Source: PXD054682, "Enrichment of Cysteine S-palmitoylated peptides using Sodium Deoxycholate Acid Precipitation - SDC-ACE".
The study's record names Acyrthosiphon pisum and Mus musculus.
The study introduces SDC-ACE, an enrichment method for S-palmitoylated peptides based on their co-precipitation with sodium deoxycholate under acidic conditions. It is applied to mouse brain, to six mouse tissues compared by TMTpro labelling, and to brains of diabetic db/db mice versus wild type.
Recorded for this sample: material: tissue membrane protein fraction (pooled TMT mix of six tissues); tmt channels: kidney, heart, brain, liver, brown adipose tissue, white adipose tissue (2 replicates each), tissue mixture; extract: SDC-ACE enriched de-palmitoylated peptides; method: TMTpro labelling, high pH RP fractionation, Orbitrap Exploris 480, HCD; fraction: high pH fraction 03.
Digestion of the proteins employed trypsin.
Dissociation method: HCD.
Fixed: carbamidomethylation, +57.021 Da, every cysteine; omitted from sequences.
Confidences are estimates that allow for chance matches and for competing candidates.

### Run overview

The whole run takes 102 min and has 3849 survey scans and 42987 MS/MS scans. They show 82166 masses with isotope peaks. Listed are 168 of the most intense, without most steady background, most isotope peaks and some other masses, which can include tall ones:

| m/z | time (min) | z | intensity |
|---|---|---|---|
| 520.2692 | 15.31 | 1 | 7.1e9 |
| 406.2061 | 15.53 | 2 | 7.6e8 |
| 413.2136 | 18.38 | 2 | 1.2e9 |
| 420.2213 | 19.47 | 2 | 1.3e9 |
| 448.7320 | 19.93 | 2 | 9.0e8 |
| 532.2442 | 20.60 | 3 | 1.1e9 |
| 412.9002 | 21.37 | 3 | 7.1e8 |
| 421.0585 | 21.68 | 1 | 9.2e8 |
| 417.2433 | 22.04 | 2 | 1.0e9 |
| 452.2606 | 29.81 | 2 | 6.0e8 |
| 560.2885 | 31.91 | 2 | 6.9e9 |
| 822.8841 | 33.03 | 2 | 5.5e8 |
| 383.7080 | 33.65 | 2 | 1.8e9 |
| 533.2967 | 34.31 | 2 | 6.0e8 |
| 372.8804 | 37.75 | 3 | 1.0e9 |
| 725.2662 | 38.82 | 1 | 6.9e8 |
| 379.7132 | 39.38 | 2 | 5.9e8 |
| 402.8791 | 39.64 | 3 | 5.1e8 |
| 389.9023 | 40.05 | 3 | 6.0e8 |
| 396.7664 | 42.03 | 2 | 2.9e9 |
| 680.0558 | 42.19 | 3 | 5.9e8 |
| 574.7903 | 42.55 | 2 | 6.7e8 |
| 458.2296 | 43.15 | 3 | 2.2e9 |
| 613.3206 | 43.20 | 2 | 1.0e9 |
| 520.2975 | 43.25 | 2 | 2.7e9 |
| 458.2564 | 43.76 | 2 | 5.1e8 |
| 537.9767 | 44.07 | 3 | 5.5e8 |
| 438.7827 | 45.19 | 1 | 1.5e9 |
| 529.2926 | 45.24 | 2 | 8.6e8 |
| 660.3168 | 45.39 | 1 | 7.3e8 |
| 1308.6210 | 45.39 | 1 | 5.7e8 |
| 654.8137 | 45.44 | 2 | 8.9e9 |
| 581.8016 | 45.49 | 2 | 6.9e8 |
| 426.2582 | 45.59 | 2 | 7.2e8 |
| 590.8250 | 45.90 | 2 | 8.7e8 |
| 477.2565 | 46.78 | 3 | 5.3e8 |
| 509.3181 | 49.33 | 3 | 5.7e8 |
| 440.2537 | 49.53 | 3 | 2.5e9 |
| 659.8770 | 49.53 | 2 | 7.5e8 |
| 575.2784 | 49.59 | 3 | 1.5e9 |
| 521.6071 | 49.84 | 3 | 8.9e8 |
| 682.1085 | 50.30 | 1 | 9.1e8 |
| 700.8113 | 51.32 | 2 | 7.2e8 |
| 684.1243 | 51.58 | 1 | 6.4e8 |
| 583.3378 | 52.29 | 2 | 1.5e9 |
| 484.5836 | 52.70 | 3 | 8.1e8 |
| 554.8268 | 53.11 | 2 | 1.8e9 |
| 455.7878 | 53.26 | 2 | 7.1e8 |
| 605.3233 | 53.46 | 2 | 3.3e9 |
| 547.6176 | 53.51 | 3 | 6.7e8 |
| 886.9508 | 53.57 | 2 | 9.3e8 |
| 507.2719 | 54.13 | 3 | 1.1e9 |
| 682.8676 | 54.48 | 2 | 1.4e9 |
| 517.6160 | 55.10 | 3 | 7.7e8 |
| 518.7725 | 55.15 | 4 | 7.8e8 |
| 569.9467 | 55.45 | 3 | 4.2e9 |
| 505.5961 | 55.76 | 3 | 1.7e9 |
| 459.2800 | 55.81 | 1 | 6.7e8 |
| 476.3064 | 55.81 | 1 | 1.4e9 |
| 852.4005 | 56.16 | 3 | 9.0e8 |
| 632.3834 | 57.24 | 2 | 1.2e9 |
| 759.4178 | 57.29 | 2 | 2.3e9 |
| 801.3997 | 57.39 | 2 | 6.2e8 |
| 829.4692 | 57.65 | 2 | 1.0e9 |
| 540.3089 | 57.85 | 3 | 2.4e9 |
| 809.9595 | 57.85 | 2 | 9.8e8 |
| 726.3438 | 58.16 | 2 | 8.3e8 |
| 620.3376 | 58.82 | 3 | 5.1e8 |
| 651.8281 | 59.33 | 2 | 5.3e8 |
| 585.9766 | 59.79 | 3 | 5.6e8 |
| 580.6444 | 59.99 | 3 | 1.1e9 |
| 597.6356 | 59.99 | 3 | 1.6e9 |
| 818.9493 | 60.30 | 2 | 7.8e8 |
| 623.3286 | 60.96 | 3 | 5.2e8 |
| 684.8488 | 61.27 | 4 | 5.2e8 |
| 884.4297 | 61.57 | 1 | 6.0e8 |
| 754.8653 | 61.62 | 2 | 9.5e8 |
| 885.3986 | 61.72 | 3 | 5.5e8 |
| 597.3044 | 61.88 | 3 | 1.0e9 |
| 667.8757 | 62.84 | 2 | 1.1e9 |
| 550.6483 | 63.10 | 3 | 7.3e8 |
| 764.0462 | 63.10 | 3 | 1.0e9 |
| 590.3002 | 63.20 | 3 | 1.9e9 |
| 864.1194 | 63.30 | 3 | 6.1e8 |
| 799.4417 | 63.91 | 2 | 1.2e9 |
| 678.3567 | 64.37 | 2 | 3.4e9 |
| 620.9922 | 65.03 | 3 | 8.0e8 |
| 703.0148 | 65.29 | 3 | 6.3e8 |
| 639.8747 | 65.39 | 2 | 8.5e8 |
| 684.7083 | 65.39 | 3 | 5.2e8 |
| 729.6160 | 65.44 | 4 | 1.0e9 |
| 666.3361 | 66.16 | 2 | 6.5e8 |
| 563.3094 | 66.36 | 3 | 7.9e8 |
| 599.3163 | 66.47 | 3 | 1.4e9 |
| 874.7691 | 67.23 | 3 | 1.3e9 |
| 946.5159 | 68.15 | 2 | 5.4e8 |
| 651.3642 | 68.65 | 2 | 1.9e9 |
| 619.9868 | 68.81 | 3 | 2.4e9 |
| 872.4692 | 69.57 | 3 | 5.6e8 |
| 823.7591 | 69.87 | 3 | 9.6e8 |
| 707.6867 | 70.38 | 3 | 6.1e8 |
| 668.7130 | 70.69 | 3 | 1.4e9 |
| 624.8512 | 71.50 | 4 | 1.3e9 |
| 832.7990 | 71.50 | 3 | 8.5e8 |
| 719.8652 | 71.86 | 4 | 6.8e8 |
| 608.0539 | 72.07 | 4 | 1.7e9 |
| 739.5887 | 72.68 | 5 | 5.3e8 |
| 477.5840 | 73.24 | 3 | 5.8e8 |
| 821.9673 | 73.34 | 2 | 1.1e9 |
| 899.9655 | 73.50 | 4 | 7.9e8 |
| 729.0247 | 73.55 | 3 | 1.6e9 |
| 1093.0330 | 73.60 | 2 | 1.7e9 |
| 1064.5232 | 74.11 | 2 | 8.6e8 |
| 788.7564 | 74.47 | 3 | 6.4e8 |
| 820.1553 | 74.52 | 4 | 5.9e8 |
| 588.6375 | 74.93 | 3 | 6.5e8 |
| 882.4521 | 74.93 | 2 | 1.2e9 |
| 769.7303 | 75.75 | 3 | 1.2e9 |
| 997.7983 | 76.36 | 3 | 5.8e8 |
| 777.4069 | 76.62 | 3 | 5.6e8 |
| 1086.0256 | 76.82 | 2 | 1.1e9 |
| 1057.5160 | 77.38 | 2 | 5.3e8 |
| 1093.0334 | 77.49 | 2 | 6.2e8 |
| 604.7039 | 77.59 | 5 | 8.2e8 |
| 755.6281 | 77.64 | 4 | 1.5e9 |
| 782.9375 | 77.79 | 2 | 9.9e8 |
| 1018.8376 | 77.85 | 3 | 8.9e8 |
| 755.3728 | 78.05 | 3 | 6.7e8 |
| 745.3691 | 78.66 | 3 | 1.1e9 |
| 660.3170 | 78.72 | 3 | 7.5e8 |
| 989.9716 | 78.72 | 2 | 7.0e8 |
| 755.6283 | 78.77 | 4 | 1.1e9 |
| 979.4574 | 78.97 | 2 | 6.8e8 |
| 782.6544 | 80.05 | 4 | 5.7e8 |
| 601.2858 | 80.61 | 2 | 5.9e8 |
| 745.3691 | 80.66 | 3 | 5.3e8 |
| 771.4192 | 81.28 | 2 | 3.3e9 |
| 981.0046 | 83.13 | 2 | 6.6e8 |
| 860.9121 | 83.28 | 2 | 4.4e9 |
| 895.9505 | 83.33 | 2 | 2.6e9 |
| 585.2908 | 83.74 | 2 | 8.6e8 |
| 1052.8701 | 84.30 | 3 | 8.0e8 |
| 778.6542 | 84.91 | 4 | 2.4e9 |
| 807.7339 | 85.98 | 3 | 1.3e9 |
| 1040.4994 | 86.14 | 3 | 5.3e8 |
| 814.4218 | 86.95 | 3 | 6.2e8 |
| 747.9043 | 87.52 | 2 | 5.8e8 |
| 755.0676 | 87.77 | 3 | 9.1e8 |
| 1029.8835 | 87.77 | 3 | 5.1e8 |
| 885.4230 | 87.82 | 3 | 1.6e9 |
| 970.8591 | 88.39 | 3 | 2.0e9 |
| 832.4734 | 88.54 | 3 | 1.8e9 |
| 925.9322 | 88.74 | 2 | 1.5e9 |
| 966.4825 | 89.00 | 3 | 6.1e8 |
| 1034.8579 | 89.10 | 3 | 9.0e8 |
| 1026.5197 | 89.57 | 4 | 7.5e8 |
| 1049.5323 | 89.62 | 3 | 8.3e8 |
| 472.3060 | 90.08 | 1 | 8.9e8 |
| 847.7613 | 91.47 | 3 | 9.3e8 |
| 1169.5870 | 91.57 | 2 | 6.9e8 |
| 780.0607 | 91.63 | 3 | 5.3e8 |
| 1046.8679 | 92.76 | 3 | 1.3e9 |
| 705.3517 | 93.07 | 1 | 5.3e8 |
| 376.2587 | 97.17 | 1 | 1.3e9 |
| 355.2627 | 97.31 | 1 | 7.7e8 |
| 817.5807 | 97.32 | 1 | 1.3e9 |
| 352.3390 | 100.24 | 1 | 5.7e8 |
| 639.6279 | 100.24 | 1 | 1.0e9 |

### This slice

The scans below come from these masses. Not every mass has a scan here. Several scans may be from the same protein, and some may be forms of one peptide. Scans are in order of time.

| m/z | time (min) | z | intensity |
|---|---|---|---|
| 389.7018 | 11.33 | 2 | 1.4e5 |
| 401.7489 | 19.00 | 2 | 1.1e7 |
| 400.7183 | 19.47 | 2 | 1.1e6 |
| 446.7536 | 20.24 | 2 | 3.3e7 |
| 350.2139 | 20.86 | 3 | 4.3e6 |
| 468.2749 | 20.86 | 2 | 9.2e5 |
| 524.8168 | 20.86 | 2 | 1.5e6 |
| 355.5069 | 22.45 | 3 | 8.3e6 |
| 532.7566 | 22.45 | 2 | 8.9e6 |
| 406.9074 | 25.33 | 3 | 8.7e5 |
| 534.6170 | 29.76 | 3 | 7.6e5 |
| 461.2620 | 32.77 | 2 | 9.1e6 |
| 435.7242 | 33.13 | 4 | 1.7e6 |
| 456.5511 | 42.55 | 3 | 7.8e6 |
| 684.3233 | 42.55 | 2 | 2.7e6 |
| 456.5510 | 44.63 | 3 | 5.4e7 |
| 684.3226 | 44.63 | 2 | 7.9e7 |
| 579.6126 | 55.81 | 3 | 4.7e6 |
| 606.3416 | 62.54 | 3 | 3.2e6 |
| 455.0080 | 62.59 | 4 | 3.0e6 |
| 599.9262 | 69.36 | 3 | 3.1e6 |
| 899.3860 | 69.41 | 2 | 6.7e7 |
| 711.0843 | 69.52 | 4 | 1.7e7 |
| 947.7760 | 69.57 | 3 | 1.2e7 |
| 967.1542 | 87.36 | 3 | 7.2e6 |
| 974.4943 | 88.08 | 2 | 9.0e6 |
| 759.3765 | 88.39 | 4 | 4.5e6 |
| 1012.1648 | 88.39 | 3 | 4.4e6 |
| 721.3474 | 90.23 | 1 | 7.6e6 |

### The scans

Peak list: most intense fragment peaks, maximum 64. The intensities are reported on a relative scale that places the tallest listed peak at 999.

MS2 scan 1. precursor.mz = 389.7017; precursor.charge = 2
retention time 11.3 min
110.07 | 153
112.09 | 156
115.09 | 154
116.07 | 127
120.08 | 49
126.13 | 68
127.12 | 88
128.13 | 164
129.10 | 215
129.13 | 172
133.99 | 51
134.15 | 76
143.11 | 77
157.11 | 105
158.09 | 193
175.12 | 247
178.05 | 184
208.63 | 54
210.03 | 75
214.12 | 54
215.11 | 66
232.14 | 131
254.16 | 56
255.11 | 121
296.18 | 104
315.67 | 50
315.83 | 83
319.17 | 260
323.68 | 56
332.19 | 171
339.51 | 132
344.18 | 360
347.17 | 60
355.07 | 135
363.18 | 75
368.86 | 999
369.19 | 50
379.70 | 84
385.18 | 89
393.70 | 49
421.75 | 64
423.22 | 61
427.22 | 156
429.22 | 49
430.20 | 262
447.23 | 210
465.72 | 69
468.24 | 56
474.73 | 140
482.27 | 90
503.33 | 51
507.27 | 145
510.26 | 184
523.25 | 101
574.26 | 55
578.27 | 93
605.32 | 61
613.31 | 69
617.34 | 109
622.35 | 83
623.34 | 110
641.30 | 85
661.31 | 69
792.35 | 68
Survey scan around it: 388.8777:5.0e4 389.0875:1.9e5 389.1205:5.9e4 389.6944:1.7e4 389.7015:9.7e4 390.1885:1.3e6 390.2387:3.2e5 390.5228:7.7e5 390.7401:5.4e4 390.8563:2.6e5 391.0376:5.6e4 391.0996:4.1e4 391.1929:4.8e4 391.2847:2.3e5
Shortlist: no confident match

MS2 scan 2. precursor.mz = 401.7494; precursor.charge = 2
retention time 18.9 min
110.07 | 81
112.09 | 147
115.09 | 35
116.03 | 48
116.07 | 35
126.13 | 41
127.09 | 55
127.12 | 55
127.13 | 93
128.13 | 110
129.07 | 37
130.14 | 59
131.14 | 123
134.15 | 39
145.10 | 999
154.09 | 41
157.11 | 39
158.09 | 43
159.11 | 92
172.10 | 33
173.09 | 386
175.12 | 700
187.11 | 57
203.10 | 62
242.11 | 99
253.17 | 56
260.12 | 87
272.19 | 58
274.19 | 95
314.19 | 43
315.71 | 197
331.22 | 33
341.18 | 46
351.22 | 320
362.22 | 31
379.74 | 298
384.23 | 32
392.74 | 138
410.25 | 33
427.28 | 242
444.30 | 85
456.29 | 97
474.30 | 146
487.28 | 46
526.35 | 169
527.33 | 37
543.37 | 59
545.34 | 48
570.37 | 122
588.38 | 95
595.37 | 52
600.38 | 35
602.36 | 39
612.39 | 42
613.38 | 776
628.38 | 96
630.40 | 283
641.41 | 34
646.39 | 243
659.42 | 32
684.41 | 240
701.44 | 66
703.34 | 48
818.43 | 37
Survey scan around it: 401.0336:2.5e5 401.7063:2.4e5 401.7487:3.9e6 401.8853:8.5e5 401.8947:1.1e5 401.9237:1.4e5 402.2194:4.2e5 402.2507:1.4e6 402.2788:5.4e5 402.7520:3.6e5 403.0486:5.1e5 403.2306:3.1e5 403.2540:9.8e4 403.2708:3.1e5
Shortlist:
  TASVLRR (99%)
Peaks accounted for:
a(2): 145.10
y(5)-NH3: 613.38
y(1): 175.12
b(2): 173.09
y(6)^2: 351.22
y(5): 630.40
y(3)-NH3: 427.28
y(6)-NH3: 684.41
y(5)^2: 315.71
y(4)-NH3: 526.35
immonium R-NH3: 112.09
precursor-H2O^2: 392.74
b(3)-H2O: 242.11
SVLR internal: 456.29
b(6): 628.38
SV-CO internal: 159.11
b(3): 260.12
y(3): 444.30
y(6): 701.44
y(4): 543.37
y(4)^2: 272.19
SV internal: 187.11
b(4)-H2O: 341.18
y(1)-NH3: 158.09
y(2)-NH3: 314.19
y(5)-H2O: 612.39
y(1)-H2O: 157.11
a(6): 600.38
y(2): 331.22

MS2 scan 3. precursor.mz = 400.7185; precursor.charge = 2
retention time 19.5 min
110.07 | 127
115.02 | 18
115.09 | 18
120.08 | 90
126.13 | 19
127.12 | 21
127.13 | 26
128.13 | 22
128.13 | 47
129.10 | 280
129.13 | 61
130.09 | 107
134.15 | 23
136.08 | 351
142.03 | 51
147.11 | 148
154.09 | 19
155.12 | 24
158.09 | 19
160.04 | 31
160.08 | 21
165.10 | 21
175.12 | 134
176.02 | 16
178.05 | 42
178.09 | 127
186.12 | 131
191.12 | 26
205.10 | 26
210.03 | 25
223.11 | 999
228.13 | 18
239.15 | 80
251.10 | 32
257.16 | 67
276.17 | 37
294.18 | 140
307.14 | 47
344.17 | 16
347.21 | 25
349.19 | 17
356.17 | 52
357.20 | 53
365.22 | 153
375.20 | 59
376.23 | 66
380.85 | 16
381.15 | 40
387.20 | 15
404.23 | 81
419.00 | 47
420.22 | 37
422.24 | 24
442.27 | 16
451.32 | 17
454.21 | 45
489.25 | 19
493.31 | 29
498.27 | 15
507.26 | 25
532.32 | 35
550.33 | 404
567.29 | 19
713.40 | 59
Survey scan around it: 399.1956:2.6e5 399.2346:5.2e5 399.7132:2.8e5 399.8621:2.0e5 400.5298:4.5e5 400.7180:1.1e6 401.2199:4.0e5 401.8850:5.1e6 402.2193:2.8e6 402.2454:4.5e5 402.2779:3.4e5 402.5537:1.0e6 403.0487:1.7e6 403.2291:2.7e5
Shortlist:
  SYGKAFK (99%)
Peaks accounted for:
a(2): 223.11
y(5): 550.33
immonium Y: 136.08
y(1)-H2O: 129.10
y(3): 365.22
y(1): 147.11
y(2): 294.18
GK internal: 186.12
y(1)-NH3: 130.09
immonium F: 120.08
GKAF internal: 404.23
GKA internal: 257.16
y(6): 713.40
y(6)^2: 357.20
y(2)-H2O: 276.17
YGKA internal: 420.22
b(2): 251.10
y(4): 493.31
y(3)-H2O: 347.21
b(5): 507.26
b(5)-H2O: 489.25
YGK internal: 349.19

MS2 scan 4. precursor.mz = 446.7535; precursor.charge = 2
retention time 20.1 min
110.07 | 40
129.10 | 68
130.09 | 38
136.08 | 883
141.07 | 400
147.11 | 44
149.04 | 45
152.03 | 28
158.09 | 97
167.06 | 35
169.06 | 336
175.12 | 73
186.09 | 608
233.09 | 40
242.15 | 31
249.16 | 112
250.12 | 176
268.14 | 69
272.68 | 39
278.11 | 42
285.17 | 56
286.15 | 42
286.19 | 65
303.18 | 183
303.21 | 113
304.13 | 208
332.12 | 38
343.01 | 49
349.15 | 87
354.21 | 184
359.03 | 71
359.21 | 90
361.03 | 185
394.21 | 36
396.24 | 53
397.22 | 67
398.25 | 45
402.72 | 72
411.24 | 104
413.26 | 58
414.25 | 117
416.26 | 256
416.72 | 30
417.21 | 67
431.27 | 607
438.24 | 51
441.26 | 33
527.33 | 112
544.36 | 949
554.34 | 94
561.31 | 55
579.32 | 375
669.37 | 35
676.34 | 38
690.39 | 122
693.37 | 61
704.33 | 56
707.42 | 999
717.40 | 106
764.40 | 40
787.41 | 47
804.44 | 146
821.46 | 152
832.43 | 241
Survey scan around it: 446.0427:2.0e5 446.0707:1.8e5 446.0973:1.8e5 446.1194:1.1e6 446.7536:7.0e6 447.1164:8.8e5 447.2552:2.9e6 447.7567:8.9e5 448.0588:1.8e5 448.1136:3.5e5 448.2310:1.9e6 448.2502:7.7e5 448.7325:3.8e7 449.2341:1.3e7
Shortlist:
  ANYLQRK (99%)
Peaks accounted for:
y(5): 707.42
y(4): 544.36
immonium Y: 136.08
b(2): 186.09
y(3): 431.27
b(2)-NH3: 169.06
y(5)^2: 354.21
NY-CO internal: 250.12
y(6): 821.46
y(6)-NH3: 804.44
y(5)-NH3: 690.39
y(3)-NH3: 414.25
y(2): 303.21
y(4)-NH3: 527.33
y(6)^2: 411.24
a(2): 158.09
b(3): 349.15
y(6)-NH3^2: 402.72
y(1)-H2O: 129.10
y(2)-NH3: 286.19
y(3)-H2O: 413.26
QR internal: 285.17
YLQR internal: 561.31
precursor-NH3^2: 438.24
LQR internal: 398.25
y(1): 147.11
NY internal: 278.11
y(4)^2: 272.68
b(3)-NH3: 332.12
y(1)-NH3: 130.09
LQ internal: 242.15

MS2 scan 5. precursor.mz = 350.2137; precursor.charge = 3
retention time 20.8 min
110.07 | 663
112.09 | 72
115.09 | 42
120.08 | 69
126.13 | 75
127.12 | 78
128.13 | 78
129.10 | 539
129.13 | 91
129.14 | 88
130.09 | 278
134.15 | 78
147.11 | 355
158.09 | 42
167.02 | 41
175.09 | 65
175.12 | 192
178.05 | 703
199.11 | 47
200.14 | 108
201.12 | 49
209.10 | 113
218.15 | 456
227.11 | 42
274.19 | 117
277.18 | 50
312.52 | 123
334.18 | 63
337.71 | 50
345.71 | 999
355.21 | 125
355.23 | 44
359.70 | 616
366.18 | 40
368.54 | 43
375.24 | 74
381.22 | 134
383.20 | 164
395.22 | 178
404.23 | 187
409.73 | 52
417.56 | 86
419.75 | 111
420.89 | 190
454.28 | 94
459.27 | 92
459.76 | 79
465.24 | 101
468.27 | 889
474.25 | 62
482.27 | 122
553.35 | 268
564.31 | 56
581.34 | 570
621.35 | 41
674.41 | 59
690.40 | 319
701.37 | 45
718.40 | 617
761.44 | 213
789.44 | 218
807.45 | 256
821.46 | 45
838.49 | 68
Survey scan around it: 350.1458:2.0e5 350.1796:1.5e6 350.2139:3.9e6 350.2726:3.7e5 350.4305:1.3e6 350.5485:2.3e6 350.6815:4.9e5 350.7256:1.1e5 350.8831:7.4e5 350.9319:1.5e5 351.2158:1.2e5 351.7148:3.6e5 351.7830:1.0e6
Shortlist:
  IPERVVHAK (99%)
Peaks accounted for:
y(8)^2: 468.27
immonium H: 110.07
PERVVH internal: 718.40
PERVV internal: 581.34
y(1)-H2O: 129.10
y(2): 218.15
y(1): 147.11
y(1)-NH3: 130.09
y(5): 553.35
PER internal: 383.20
y(3): 355.21
y(8)^3: 312.52
PERV internal: 482.27
y(7)^2: 419.75
y(2)-H2O: 200.14
y(4): 454.28
y(8)-H2O^2: 459.27
y(8)-NH3^2: 459.76
immonium R-NH3: 112.09
y(7): 838.49
y(5)^2: 277.18
y(2)-NH3: 201.12
y(7)-NH3: 821.46
y(6)^2: 355.23

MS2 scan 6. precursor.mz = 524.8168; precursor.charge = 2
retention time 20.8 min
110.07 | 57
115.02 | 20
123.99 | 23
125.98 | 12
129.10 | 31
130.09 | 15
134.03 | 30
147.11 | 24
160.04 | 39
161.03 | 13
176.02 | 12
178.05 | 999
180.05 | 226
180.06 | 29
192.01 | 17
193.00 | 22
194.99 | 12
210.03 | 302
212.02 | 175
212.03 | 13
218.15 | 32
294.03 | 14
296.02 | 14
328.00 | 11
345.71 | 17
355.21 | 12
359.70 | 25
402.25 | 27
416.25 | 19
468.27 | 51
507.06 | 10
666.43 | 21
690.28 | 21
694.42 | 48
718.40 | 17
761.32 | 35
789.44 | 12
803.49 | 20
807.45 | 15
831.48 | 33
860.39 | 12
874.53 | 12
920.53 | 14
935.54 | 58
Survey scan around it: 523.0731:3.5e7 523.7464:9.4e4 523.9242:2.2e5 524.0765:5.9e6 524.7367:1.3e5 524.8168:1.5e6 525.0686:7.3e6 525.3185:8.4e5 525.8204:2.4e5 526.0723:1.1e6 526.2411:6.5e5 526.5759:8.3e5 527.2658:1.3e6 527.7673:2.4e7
Same neutral mass as scan 5, at another charge and at about the same time. Shared peaks include scan 5's y(1), y(2), y(3) and y(8)^2.
Shortlist:
  IPERVVHAK (90%)
Peaks accounted for:
y(8): 935.54
immonium H: 110.07
y(8)^2: 468.27
b(6): 694.42
b(7): 831.48
y(2): 218.15
y(1)-H2O: 129.10
y(1): 147.11
a(6): 666.43
a(7): 803.49
b(7)^2: 416.25
y(1)-NH3: 130.09
y(3): 355.21

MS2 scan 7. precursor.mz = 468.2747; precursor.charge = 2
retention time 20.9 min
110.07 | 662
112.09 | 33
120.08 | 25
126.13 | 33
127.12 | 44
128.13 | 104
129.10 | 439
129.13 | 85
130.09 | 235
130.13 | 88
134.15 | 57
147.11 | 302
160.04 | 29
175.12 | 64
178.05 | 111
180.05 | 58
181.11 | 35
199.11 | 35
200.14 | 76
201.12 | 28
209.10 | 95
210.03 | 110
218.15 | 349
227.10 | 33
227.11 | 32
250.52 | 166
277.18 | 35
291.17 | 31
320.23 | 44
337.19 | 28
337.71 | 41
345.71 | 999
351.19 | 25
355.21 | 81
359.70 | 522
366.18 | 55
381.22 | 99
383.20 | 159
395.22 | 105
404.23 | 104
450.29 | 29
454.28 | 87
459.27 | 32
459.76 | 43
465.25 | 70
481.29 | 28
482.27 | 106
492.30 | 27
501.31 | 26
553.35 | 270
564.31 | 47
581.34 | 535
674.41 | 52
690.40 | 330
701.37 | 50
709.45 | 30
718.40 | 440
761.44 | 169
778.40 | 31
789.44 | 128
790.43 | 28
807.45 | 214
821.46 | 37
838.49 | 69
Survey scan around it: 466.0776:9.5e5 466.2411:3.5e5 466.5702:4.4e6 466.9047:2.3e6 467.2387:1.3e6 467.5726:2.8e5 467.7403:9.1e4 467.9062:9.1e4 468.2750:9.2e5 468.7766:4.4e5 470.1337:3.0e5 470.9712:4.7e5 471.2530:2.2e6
Relative to scan 6, the neutral mass is about 113.08 Da lighter. The two peak together, so the shorter may have broken off the longer in the ion source. Shared peaks include that scan's y(1), y(2) and y(3). Shifted by that mass, divided by the ion's charge: that scan's b(6) to 581.34 (b(5) here), b(7) to 718.40 (b(6) here), b(7)^2 to 359.70 (b(6)^2 here).
Shortlist:
  PERVVHAK (99%)
Peaks accounted for:
immonium H: 110.07
b(5): 581.34
b(6)^2: 359.70
b(6): 718.40
y(1)-H2O: 129.10
y(2): 218.15
a(6): 690.40
y(1): 147.11
y(5): 553.35
y(1)-NH3: 130.09
a(7): 761.44
b(3): 383.20
b(7): 789.44
b(4): 482.27
b(7)^2: 395.22
HA internal: 209.10
y(4): 454.28
y(3): 355.21
y(2)-H2O: 200.14
b(4)-NH3: 465.25
y(7): 838.49
b(3)-NH3: 366.18
b(6)-NH3: 701.37
b(5)-NH3: 564.31
precursor-NH3^2: 459.76
y(7)-NH3: 821.46
a(2): 199.11
y(5)^2: 277.18
HA-CO internal: 181.11
b(2): 227.10
immonium R-NH3: 112.09
precursor-H2O^2: 459.27
b(5)^2: 291.17
y(6): 709.45
y(2)-NH3: 201.12
RVVH internal: 492.30
b(6)-NH3^2: 351.19

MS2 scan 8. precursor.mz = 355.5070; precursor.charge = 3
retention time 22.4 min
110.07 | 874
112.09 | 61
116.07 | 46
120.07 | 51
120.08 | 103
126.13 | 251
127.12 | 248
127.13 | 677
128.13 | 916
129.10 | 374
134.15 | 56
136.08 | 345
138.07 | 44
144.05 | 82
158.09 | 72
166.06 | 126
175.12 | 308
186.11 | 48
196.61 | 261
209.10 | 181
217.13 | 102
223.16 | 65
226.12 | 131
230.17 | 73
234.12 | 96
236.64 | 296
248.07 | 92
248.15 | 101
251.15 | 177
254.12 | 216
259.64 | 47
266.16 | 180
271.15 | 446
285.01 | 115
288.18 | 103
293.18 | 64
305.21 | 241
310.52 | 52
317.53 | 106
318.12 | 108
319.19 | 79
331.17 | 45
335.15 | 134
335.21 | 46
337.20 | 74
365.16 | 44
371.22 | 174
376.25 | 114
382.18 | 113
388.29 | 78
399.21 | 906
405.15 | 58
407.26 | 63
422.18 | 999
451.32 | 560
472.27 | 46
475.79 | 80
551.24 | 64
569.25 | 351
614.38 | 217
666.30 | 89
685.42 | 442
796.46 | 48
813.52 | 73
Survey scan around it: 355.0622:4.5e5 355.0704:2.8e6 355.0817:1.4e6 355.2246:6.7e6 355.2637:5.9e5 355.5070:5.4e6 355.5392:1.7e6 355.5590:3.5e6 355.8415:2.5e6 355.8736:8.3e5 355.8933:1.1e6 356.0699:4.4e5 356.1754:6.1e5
Shortlist:
  NRQPFSCR (99%)
Peaks accounted for:
y(3): 422.18
b(3): 399.21
b(2): 271.15
y(4): 569.25
y(1): 175.12
b(2)-NH3: 254.12
a(3): 371.22
y(2): 335.15
b(3)-NH3: 382.18
y(2)-NH3: 318.12
immonium F: 120.08
y(5): 666.30
y(1)-NH3: 158.09
y(4)-H2O: 551.24
immonium R-NH3: 112.09
y(3)-NH3: 405.15

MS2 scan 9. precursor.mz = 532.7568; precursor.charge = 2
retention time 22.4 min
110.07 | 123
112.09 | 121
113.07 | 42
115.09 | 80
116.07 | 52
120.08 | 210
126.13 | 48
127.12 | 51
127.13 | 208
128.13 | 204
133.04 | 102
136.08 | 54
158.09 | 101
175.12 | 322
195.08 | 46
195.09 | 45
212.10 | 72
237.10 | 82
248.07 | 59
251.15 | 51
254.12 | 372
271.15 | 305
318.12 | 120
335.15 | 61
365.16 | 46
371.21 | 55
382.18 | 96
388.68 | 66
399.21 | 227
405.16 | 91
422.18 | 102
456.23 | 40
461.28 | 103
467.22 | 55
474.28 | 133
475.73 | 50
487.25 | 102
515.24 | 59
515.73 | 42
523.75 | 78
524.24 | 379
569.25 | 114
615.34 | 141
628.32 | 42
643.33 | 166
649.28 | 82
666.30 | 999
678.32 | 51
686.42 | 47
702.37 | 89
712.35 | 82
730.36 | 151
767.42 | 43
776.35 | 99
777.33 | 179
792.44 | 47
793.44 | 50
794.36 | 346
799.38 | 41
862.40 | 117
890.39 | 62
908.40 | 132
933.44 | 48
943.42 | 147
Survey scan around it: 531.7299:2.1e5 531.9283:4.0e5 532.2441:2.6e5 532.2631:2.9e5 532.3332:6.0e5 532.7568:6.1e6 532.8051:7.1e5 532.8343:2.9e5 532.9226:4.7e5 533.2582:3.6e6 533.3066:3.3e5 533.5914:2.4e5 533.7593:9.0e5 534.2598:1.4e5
The same neutral mass as scan 8, in a different charge state and at about the same time. The peaks in common include scan 8's b(2), b(3), y(1), y(2), y(3), y(4) and y(5).
Shortlist:
  NRQPFSCR (99%)
Peaks accounted for:
y(5): 666.30
precursor-NH3^2: 524.24
b(2)-NH3: 254.12
y(6): 794.36
y(1): 175.12
b(2): 271.15
b(3): 399.21
immonium F: 120.08
y(6)-NH3: 777.33
b(5): 643.33
b(6): 730.36
a(5): 615.34
immonium R-NH3: 112.09
y(2)-NH3: 318.12
a(7): 862.40
y(4): 569.25
immonium C(cam): 133.04
y(3): 422.18
y(1)-NH3: 158.09
y(6)-H2O: 776.35
b(3)-NH3: 382.18
y(3)-NH3: 405.16
a(6): 702.37
y(5)-NH3: 649.28
b(6)-H2O: 712.35
precursor-H2O^2: 523.75
y(6)-H2O^2: 388.68
b(7): 890.39
y(2): 335.15
SC internal: 248.07
y(7)-NH3^2: 467.22
a(3): 371.21
y(7)^2: 475.73
y(7)-NH3: 933.44

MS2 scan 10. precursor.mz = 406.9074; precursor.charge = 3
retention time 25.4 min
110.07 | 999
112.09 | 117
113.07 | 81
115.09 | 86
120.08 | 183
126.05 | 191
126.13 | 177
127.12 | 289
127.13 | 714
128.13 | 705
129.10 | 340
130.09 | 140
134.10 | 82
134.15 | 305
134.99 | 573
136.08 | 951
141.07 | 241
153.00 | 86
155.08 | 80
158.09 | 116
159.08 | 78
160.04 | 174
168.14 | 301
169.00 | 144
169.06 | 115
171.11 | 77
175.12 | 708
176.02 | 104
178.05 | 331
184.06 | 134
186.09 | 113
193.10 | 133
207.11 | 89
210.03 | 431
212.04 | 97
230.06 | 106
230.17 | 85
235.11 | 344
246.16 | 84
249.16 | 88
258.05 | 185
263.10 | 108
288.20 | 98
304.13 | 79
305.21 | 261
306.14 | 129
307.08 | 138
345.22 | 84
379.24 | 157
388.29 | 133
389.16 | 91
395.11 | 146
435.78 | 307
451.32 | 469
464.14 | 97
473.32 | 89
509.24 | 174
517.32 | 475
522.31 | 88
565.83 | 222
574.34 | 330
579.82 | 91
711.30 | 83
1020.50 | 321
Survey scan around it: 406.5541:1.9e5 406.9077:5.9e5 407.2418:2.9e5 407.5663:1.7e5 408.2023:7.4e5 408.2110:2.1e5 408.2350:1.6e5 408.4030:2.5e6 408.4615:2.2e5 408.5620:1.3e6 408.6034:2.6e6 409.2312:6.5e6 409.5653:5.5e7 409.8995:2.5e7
Compared with scan 4, the neutral mass is about 326.21 Da heavier. The peaks in common include scan 4's b(2). Moved by the same mass, divided by the ion's charge: that scan's y(1) to 473.32 (y(4) here), y(4)^2 to 435.78 (y(7)^2 here), y(5)^2 to 517.32 (y(8)^2 here), y(6)^2 to 574.34 (y(9)^2 here).
Shortlist:
  ANYLQRKVAR (99%)
Peaks accounted for:
immonium Y: 136.08
y(1): 175.12
y(8)^2: 517.32
y(9)^2: 574.34
y(7)^2: 435.78
y(9)-NH3^2: 565.83
y(6)^2: 379.24
immonium R-NH3: 112.09
a(2): 158.09
b(2)-NH3: 169.06
b(2): 186.09
y(4): 473.32
y(2): 246.16
y(3): 345.22

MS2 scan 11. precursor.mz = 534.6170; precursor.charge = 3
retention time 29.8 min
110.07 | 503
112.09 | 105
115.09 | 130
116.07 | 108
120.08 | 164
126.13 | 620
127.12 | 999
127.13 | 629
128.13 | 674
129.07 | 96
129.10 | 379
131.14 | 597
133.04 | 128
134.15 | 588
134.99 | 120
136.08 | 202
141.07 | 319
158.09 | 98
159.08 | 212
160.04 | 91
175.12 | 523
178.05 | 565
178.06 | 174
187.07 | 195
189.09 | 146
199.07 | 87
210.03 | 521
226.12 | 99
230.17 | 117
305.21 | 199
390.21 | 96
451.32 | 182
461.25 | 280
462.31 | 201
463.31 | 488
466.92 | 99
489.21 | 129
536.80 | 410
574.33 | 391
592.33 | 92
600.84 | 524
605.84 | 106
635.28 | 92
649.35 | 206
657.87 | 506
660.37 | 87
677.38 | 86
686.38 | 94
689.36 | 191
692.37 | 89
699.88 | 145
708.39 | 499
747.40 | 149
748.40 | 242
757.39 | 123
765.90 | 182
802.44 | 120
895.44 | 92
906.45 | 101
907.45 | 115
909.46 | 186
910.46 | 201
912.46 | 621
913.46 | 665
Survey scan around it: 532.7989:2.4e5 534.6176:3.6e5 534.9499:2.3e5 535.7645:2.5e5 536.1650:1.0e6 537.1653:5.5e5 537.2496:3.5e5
Shortlist:
  ADTNKNRIDIANTR (99%)
Peaks accounted for:
y(10)^2: 600.84
y(1): 175.12
y(11)^2: 657.87
y(12)^2: 708.39
y(9)^2: 536.80
y(5): 574.33
y(4): 461.25
a(2): 159.08
y(11)-NH3^2: 649.35
b(2): 187.07
y(6): 689.36
y(13)^2: 765.90
y(12)-NH3^2: 699.88
y(13)-NH3^2: 757.39
y(7): 802.44
immonium R-NH3: 112.09
y(1)-NH3: 158.09
y(3): 390.21
y(10)-NH3^2: 592.33

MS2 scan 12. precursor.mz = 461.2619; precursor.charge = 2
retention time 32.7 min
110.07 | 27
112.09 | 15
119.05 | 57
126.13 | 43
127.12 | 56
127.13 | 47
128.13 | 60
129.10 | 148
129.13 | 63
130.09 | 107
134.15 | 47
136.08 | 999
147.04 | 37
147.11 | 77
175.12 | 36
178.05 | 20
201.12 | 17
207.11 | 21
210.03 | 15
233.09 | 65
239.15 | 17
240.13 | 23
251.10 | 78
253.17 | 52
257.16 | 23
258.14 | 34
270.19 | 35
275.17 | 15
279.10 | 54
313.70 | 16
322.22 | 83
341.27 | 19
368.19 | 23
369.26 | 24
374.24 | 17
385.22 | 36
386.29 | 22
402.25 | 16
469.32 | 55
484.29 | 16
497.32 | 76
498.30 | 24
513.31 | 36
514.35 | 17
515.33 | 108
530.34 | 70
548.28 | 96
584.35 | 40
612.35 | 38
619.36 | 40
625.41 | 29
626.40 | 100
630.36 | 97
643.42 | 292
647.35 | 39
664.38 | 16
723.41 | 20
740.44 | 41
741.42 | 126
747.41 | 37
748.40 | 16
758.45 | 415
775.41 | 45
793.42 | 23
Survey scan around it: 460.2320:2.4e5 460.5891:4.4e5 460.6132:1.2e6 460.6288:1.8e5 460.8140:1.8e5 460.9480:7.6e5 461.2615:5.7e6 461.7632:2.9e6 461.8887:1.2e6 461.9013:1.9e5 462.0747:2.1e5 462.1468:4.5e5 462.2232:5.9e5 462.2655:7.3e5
Shortlist:
  YDIRVQK (99%)
Peaks accounted for:
immonium Y: 136.08
y(6): 758.45
y(5): 643.42
y(1)-H2O: 129.10
y(6)-NH3: 741.42
y(1)-NH3: 130.09
y(5)-NH3: 626.40
b(4): 548.28
y(5)^2: 322.22
a(2): 251.10
y(1): 147.11
IRVQ internal: 497.32
y(4): 530.34
b(2): 279.10
b(6): 775.41
y(6)-H2O: 740.44
a(5): 619.36
b(5): 647.35
a(6): 747.41
y(4)-NH3: 513.31
DIR internal: 385.22
IR internal: 270.19
y(2)-NH3: 258.14
IRV internal: 369.26
y(4)-NH3^2: 257.16
y(3): 374.24
y(5)-NH3^2: 313.70
DIRV internal: 484.29
y(2): 275.17
immonium R-NH3: 112.09

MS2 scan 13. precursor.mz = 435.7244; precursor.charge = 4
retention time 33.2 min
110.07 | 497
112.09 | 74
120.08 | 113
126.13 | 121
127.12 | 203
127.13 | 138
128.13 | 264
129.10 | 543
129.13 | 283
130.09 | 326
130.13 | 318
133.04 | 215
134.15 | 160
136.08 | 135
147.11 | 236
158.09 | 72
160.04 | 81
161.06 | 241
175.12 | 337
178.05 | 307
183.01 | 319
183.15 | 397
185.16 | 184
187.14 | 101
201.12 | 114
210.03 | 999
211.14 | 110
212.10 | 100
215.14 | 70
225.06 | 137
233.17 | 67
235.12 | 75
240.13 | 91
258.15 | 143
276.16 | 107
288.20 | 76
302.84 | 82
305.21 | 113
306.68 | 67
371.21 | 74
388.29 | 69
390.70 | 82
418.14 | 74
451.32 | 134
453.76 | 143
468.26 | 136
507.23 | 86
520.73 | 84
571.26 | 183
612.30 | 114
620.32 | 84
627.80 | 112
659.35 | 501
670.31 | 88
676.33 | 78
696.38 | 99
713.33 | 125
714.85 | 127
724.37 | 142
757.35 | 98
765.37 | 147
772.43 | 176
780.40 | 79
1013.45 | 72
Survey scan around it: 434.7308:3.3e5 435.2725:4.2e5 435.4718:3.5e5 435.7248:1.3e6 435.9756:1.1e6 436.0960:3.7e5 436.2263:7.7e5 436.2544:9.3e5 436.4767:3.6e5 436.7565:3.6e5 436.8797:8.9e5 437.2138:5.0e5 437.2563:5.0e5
Shortlist:
  PLTTVREHCEQLEK (90%)
Peaks accounted for:
y(1)-H2O: 129.10
immonium H: 110.07
a(2): 183.15
y(1)-NH3: 130.09
y(1): 147.11
immonium C(cam): 133.04
y(12)^2: 765.37
y(2)-H2O: 258.15
y(11)^2: 714.85
b(10)^2: 612.30
b(2): 211.14
y(2): 276.16
b(11)^2: 676.33
CEQ internal: 418.14
immonium R-NH3: 112.09

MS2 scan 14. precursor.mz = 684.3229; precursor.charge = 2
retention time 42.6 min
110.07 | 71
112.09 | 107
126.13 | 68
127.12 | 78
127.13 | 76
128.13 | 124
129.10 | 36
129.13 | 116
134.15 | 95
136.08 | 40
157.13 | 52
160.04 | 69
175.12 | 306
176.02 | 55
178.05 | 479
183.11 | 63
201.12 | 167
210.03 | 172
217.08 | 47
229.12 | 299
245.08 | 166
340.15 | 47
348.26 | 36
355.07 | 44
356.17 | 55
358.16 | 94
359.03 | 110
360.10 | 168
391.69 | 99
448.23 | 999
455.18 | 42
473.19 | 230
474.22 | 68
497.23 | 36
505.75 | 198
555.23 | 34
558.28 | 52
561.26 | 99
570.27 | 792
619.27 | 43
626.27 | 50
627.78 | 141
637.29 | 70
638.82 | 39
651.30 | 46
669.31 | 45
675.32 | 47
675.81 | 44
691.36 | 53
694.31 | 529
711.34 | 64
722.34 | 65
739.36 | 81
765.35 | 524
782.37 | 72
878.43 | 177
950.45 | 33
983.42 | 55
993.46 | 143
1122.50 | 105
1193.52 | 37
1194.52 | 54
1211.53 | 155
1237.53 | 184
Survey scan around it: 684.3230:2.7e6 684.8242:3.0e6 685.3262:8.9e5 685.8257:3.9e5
Shortlist:
  LDEDLAGYCRR (99%)
Peaks accounted for:
y(7)^2: 448.23
y(9)^2: 570.27
y(5)-NH3: 694.31
y(6)-NH3: 765.35
y(1): 175.12
b(2): 229.12
b(4): 473.19
y(8)^2: 505.75
y(10)-NH3: 1237.53
y(7)-NH3: 878.43
DED internal: 360.10
a(2): 201.12
DE internal: 245.08
y(8)-NH3: 993.46
y(10)^2: 627.78
immonium R-NH3: 112.09
y(9)-NH3: 1122.50
y(9)-H2O^2: 561.26
y(6)^2: 391.69
b(3): 358.16
y(6): 782.37
y(4)-NH3: 637.29
y(3)-NH3: 474.22
y(5): 711.34
y(5)^2: 356.17
b(3)-H2O: 340.15
precursor-H2O^2: 675.32
DE-CO internal: 217.08
precursor-NH3^2: 675.81
y(10)-NH3^2: 619.27
b(4)-H2O: 455.18
immonium Y: 136.08
b(10): 1193.52
y(8)-NH3^2: 497.23

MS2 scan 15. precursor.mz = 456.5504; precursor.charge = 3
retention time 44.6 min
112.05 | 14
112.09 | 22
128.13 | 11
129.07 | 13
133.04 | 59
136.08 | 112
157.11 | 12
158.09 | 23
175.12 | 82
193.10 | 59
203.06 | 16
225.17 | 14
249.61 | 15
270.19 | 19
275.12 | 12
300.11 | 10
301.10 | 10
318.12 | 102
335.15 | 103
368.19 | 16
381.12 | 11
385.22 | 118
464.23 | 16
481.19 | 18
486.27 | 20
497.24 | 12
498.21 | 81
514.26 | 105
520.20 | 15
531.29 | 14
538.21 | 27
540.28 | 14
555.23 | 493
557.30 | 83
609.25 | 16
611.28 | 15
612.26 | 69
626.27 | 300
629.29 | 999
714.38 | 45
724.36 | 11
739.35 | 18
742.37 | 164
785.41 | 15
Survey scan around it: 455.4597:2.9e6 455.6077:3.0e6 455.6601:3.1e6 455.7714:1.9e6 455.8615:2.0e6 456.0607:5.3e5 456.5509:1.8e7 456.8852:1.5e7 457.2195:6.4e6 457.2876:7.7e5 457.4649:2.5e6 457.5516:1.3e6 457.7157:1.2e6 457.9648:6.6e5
Shortlist:
  RLDEDLAGYCR (99%)
Peaks accounted for:
b(5): 629.29
y(4): 555.23
y(5): 626.27
b(6): 742.37
b(3): 385.22
immonium Y: 136.08
b(4): 514.26
y(2): 335.15
y(2)-NH3: 318.12
y(1): 175.12
y(3): 498.21
b(5)-NH3: 612.26
immonium C(cam): 133.04
a(6): 714.38
y(4)-NH3: 538.21
y(1)-NH3: 158.09
immonium R-NH3: 112.09
a(4): 486.27
b(2): 270.19
y(3)-NH3: 481.19
y(6): 739.35
b(3)-NH3: 368.19
y(5)-NH3: 609.25
y(3)^2: 249.61
b(5)-H2O: 611.28
AG internal: 129.07
b(4)-NH3: 497.24
y(1)-H2O: 157.11
b(6)-H2O: 724.36
GYC internal: 381.12

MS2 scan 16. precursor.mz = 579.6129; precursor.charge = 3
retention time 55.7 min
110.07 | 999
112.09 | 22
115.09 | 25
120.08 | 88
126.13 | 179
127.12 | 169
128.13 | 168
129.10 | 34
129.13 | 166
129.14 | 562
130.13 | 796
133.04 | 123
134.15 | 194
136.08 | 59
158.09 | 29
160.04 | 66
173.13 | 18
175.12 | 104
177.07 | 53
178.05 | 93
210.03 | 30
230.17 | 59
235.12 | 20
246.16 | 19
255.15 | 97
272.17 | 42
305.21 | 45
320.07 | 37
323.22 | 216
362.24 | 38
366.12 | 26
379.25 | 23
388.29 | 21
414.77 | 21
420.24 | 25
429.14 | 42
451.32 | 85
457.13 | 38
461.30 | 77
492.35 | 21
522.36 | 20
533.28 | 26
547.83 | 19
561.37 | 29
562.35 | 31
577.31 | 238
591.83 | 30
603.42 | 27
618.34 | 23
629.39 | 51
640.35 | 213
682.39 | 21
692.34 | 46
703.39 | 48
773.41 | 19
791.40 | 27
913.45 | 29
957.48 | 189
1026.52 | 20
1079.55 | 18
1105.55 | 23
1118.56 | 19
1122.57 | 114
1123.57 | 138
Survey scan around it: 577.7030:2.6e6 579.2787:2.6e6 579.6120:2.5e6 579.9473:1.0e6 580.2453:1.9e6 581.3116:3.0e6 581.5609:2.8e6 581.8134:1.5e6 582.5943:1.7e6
Shortlist: no reliable match

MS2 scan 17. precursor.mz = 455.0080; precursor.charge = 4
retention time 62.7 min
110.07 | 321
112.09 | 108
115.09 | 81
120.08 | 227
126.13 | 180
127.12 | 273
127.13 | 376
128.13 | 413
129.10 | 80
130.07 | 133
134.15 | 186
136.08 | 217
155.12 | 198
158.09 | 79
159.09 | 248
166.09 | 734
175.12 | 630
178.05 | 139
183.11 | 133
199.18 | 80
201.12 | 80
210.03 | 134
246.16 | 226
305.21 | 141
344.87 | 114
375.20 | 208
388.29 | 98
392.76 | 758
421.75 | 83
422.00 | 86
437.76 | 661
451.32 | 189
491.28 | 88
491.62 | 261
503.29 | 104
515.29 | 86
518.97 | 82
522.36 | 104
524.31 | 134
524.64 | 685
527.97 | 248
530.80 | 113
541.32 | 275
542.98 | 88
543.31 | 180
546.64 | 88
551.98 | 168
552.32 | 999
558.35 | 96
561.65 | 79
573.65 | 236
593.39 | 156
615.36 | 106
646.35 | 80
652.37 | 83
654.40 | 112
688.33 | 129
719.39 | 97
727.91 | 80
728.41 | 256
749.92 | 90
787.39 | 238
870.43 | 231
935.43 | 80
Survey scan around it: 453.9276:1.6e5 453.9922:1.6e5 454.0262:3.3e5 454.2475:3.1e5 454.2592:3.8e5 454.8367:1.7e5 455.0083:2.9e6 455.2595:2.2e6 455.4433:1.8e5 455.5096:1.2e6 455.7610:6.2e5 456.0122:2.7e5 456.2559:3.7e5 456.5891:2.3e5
Shortlist:
  VM[Oxidation]VSRSEIDLLNIRR (90%)
Peaks accounted for:
y(6)^2: 392.76
y(1): 175.12
y(4)-NH3: 541.32
y(13)^3: 524.31
b(2)-CH4SO: 183.11
y(5)-NH3: 654.40
immonium R-NH3: 112.09
y(4): 558.35
y(12)^3: 491.28
y(12)-NH3^2: 727.91
y(1)-NH3: 158.09

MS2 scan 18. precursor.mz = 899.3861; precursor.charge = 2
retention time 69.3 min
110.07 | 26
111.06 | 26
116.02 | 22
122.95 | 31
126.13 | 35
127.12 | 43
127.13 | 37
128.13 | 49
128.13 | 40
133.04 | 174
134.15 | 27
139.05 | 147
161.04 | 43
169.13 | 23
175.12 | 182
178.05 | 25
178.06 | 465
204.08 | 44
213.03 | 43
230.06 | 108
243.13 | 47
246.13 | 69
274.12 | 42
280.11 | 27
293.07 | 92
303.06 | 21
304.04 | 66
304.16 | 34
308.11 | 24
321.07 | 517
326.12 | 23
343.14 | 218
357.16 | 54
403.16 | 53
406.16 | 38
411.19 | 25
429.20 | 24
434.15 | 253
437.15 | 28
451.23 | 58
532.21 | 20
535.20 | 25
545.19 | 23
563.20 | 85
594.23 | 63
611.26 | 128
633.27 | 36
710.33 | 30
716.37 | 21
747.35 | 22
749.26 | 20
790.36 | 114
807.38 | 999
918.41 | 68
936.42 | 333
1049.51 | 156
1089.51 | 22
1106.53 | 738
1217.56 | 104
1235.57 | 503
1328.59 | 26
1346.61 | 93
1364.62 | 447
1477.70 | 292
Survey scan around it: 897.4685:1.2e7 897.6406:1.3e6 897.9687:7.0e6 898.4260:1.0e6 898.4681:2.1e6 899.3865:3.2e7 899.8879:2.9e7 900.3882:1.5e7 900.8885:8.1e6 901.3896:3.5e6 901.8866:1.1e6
Shortlist:
  CCLEEGLEPVCFER (99%)
Peaks accounted for:
y(6): 807.38
y(9): 1106.53
b(2): 321.07
y(10): 1235.57
y(11): 1364.62
y(7): 936.42
y(12): 1477.70
b(3): 434.15
y(1): 175.12
a(1): 133.04
y(8): 1049.51
y(4): 611.26
y(6)-NH3: 790.36
y(10)-H2O: 1217.56
y(11)-H2O: 1346.61
a(2): 293.07
b(4): 563.20
CL-CO internal: 246.13
y(7)-H2O: 918.41
y(4)-NH3: 594.23
y(3): 451.23
PVC internal: 357.16
CLE internal: 403.16
LE internal: 243.13
CL internal: 274.12
a(3): 406.16
PVCFE internal: 633.27
y(2): 304.16
y(5): 710.33
CFE internal: 437.15
CF-CO internal: 280.11
a(4): 535.20
LEEG internal: 429.20
CF internal: 308.11
b(4)-H2O: 545.19
y(9)-NH3: 1089.51
b(2)-H2O: 303.06
b(6): 749.26
CLEE internal: 532.21

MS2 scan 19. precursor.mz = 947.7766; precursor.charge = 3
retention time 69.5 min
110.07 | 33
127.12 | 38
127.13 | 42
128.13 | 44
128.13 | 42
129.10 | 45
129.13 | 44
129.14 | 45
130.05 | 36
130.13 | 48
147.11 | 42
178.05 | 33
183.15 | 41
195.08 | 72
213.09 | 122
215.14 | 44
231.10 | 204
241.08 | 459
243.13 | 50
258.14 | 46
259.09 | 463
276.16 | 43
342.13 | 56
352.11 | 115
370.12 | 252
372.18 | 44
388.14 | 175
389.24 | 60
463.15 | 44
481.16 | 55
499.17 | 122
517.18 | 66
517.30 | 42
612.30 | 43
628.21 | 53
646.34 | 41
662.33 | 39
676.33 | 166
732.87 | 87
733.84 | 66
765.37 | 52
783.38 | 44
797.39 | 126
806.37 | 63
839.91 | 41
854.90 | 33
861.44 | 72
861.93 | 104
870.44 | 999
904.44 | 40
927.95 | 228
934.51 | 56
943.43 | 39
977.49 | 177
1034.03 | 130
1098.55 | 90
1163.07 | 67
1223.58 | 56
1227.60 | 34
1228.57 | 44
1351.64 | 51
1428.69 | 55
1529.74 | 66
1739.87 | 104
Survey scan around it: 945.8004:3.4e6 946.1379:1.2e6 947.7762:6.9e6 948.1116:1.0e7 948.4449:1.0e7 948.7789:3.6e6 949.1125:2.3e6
Relative to scan 13, this peptide measures about 1101.44 Da heavier. Shared peaks include scan 13's y(1), y(2) and y(12)^2.
Shortlist:
  EEEEEELVDPLTTVREHCEQLEK (99%)
Peaks accounted for:
y(14)^2: 870.44
b(2): 259.09
b(2)-H2O: 241.08
b(3)-H2O: 370.12
y(15)^2: 927.95
a(2): 231.10
y(16)^2: 977.49
b(3): 388.14
y(17)^2: 1034.03
b(4)-H2O: 499.17
DP internal: 213.09
y(14)-NH3^2: 861.93
y(14): 1739.87
y(18)^2: 1098.55
y(14)-H2O^2: 861.44
y(19)^2: 1163.07
y(12): 1529.74
b(4): 517.18
y(6): 806.37
y(3): 389.24
y(11): 1428.69
b(5)-H2O: 628.21
y(12)^2: 765.37
EL internal: 243.13
y(2)-H2O: 258.14
y(1)-H2O: 129.10
LT internal: 215.14
y(9): 1228.57
EEL internal: 372.18
y(2): 276.16
y(1): 147.11
y(4): 517.30
y(5): 646.34
y(7): 943.43
y(20)^2: 1227.60
immonium H: 110.07

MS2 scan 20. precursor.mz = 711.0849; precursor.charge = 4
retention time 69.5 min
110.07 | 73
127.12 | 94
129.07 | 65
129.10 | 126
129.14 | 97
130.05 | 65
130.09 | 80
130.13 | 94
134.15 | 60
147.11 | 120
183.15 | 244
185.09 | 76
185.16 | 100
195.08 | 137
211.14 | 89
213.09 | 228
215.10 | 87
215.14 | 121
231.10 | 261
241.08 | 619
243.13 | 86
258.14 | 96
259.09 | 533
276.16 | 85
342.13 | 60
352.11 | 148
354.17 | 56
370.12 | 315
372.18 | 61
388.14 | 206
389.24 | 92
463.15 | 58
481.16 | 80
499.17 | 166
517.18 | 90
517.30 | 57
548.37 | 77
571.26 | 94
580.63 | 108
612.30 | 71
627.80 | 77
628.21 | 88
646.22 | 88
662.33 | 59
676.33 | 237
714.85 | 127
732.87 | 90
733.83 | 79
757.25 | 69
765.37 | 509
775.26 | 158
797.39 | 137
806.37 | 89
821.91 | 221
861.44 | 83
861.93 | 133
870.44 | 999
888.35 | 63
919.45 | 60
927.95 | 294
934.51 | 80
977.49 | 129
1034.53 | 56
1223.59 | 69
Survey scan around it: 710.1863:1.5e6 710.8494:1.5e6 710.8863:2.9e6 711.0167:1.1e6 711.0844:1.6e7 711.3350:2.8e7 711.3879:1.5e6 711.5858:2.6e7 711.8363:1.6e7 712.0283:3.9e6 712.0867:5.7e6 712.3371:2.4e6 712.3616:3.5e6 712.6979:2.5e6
Same neutral mass as scan 19, in a different charge state and at about the same time. Shared peaks include scan 19's y(2), y(3), y(4), y(6), y(12)^2, y(14)^2, y(15)^2 and y(16)^2.
Shortlist:
  EEEEEELVDPLTTVREHCEQLEK (99%)
Peaks accounted for:
y(14)^2: 870.44
b(2)-H2O: 241.08
b(2): 259.09
y(12)^2: 765.37
b(3)-H2O: 370.12
y(15)^2: 927.95
a(2): 231.10
PL-CO internal: 183.15
DP internal: 213.09
y(13)^2: 821.91
b(3): 388.14
b(4)-H2O: 499.17
b(6): 775.26
y(14)-NH3^2: 861.93
y(16)^2: 977.49
y(11)^2: 714.85
y(1)-H2O: 129.10
LT internal: 215.14
y(1): 147.11
y(14)^3: 580.63
y(2)-H2O: 258.14
y(3): 389.24
b(4): 517.18
PL internal: 211.14
y(6): 806.37
b(5): 646.22
b(5)-H2O: 628.21
VD internal: 215.10
EL internal: 243.13
y(2): 276.16
y(14)-H2O^2: 861.44
y(1)-NH3: 130.09
DP-CO internal: 185.09
immonium H: 110.07
b(6)-H2O: 757.25
b(7): 888.35
EEL internal: 372.18
y(15)-NH3^2: 919.45
y(4): 517.30
EEL-H2O internal: 354.17

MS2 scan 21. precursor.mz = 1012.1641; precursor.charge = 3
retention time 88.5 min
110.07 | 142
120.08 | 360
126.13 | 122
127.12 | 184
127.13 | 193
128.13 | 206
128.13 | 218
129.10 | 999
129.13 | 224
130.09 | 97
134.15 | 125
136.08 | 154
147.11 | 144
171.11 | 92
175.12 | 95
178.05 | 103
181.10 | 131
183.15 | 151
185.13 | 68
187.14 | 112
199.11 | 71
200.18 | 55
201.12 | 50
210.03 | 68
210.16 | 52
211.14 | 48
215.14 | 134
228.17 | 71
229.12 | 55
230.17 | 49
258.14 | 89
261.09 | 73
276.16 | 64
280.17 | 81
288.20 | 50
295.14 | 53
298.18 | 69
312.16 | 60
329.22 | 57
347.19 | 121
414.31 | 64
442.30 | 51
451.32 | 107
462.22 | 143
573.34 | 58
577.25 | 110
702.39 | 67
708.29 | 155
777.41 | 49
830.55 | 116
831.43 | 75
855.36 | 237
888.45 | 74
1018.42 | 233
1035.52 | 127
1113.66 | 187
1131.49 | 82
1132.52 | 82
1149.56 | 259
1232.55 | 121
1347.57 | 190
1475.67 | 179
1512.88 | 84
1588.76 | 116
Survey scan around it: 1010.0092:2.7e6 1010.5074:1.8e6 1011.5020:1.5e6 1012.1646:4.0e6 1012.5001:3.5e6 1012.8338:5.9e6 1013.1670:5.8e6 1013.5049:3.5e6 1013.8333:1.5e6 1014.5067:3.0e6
Shortlist:
  KVTLMEEGFNPTVIKDTLYFMDDAEK (99%)
Peaks accounted for:
y(1)-H2O: 129.10
immonium F: 120.08
b(10): 1149.56
y(7): 855.36
y(8): 1018.42
y(11): 1347.57
y(12): 1475.67
y(6): 708.29
immonium Y: 136.08
y(1): 147.11
y(4): 462.22
TL internal: 215.14
PT-H2O internal: 181.10
b(9): 1035.52
y(10): 1232.55
y(3): 347.19
y(13): 1588.76
TL-CO internal: 187.14
y(5): 577.25
y(1)-NH3: 130.09
PT-CO internal: 171.11
y(2)-H2O: 258.14
y(9): 1131.49
PTV-H2O internal: 280.17
b(7): 831.43
b(8): 888.45
ME internal: 261.09
b(2): 228.17
PT internal: 199.11
PTV internal: 298.18
b(6): 702.39
y(2): 276.16
a(4): 414.31
b(5): 573.34
b(3): 329.22
a(2): 200.18
b(2)-H2O: 210.16
b(4): 442.30
VT internal: 201.12
b(2)-NH3: 211.14

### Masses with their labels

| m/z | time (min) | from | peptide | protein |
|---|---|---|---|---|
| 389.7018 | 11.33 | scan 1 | not assigned | - |
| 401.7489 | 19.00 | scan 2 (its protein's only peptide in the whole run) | TASVLRR | Oxnad1 (rests on one peptide) |
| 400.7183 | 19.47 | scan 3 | SYGKAFK | Cnp |
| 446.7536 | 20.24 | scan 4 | ANYLQRK | Slc27a2 |
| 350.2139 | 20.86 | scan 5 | IPERVVHAK | Cat |
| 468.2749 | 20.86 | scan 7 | PERVVHAK | Cat |
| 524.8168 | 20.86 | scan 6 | IPERVVHAK | Cat |
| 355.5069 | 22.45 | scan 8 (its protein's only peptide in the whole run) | NRQPFSCR | Elovl5 (rests on one peptide) |
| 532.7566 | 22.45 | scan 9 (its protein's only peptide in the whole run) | NRQPFSCR | Elovl5 (rests on one peptide) |
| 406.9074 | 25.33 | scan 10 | ANYLQRKVAR | Slc27a2 |
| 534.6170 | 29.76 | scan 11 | ADTNKNRIDIANTR | Snap23 |
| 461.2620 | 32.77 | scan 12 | YDIRVQK | Syn2 |
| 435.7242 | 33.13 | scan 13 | PLTTVREHCEQLEK | Uqcrh |
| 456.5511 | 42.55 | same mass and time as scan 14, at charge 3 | LDEDLAGYCRR | Cnp |
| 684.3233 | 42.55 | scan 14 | LDEDLAGYCRR | Cnp |
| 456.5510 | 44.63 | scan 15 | RLDEDLAGYCR | Cnp |
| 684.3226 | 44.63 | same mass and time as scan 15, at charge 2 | RLDEDLAGYCR | Cnp |
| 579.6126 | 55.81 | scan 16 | not assigned | - |
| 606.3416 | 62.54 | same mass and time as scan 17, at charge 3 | VM[Oxidation]VSRSEIDLLNIRR | Anxa6 |
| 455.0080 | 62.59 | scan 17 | VM[Oxidation]VSRSEIDLLNIRR | Anxa6 |
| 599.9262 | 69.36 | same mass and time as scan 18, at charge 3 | CCLEEGLEPVCFER | Fmo5 |
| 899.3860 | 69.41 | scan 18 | CCLEEGLEPVCFER | Fmo5 |
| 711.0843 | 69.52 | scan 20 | EEEEEELVDPLTTVREHCEQLEK | Uqcrh |
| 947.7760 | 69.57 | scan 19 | EEEEEELVDPLTTVREHCEQLEK | Uqcrh |
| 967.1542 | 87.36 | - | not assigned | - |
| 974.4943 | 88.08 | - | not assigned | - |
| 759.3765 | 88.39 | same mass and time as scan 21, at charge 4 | KVTLMEEGFNPTVIKDTLYFMDDAEK | Slc27a2 |
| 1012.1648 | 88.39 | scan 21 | KVTLMEEGFNPTVIKDTLYFMDDAEK | Slc27a2 |
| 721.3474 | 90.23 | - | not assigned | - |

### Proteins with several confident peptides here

- Scans 3, 14 and 15: 3 peptides of 2',3'-cyclic-nucleotide 3'-phosphodiesterase (Cnp, P16330). These scans cover residues 102-113 and 276-282 of its 420 residues.
- Scans 4, 10 and 21: 3 peptides of Long-chain fatty acid transport protein 2 (Slc27a2, O35488). These scans cover residues 384-393 and 575-600 of its 620 residues.
- Scans 5, 6 and 7: 2 peptides of Catalase (Cat, P24270). These scans cover residues 69-77 of its 527 residues.
- Scans 13, 19 and 20: 2 peptides of Cytochrome b-c1 complex subunit 6, mitochondrial (Uqcrh, P99028). These scans cover residues 18-40 of its 89 residues.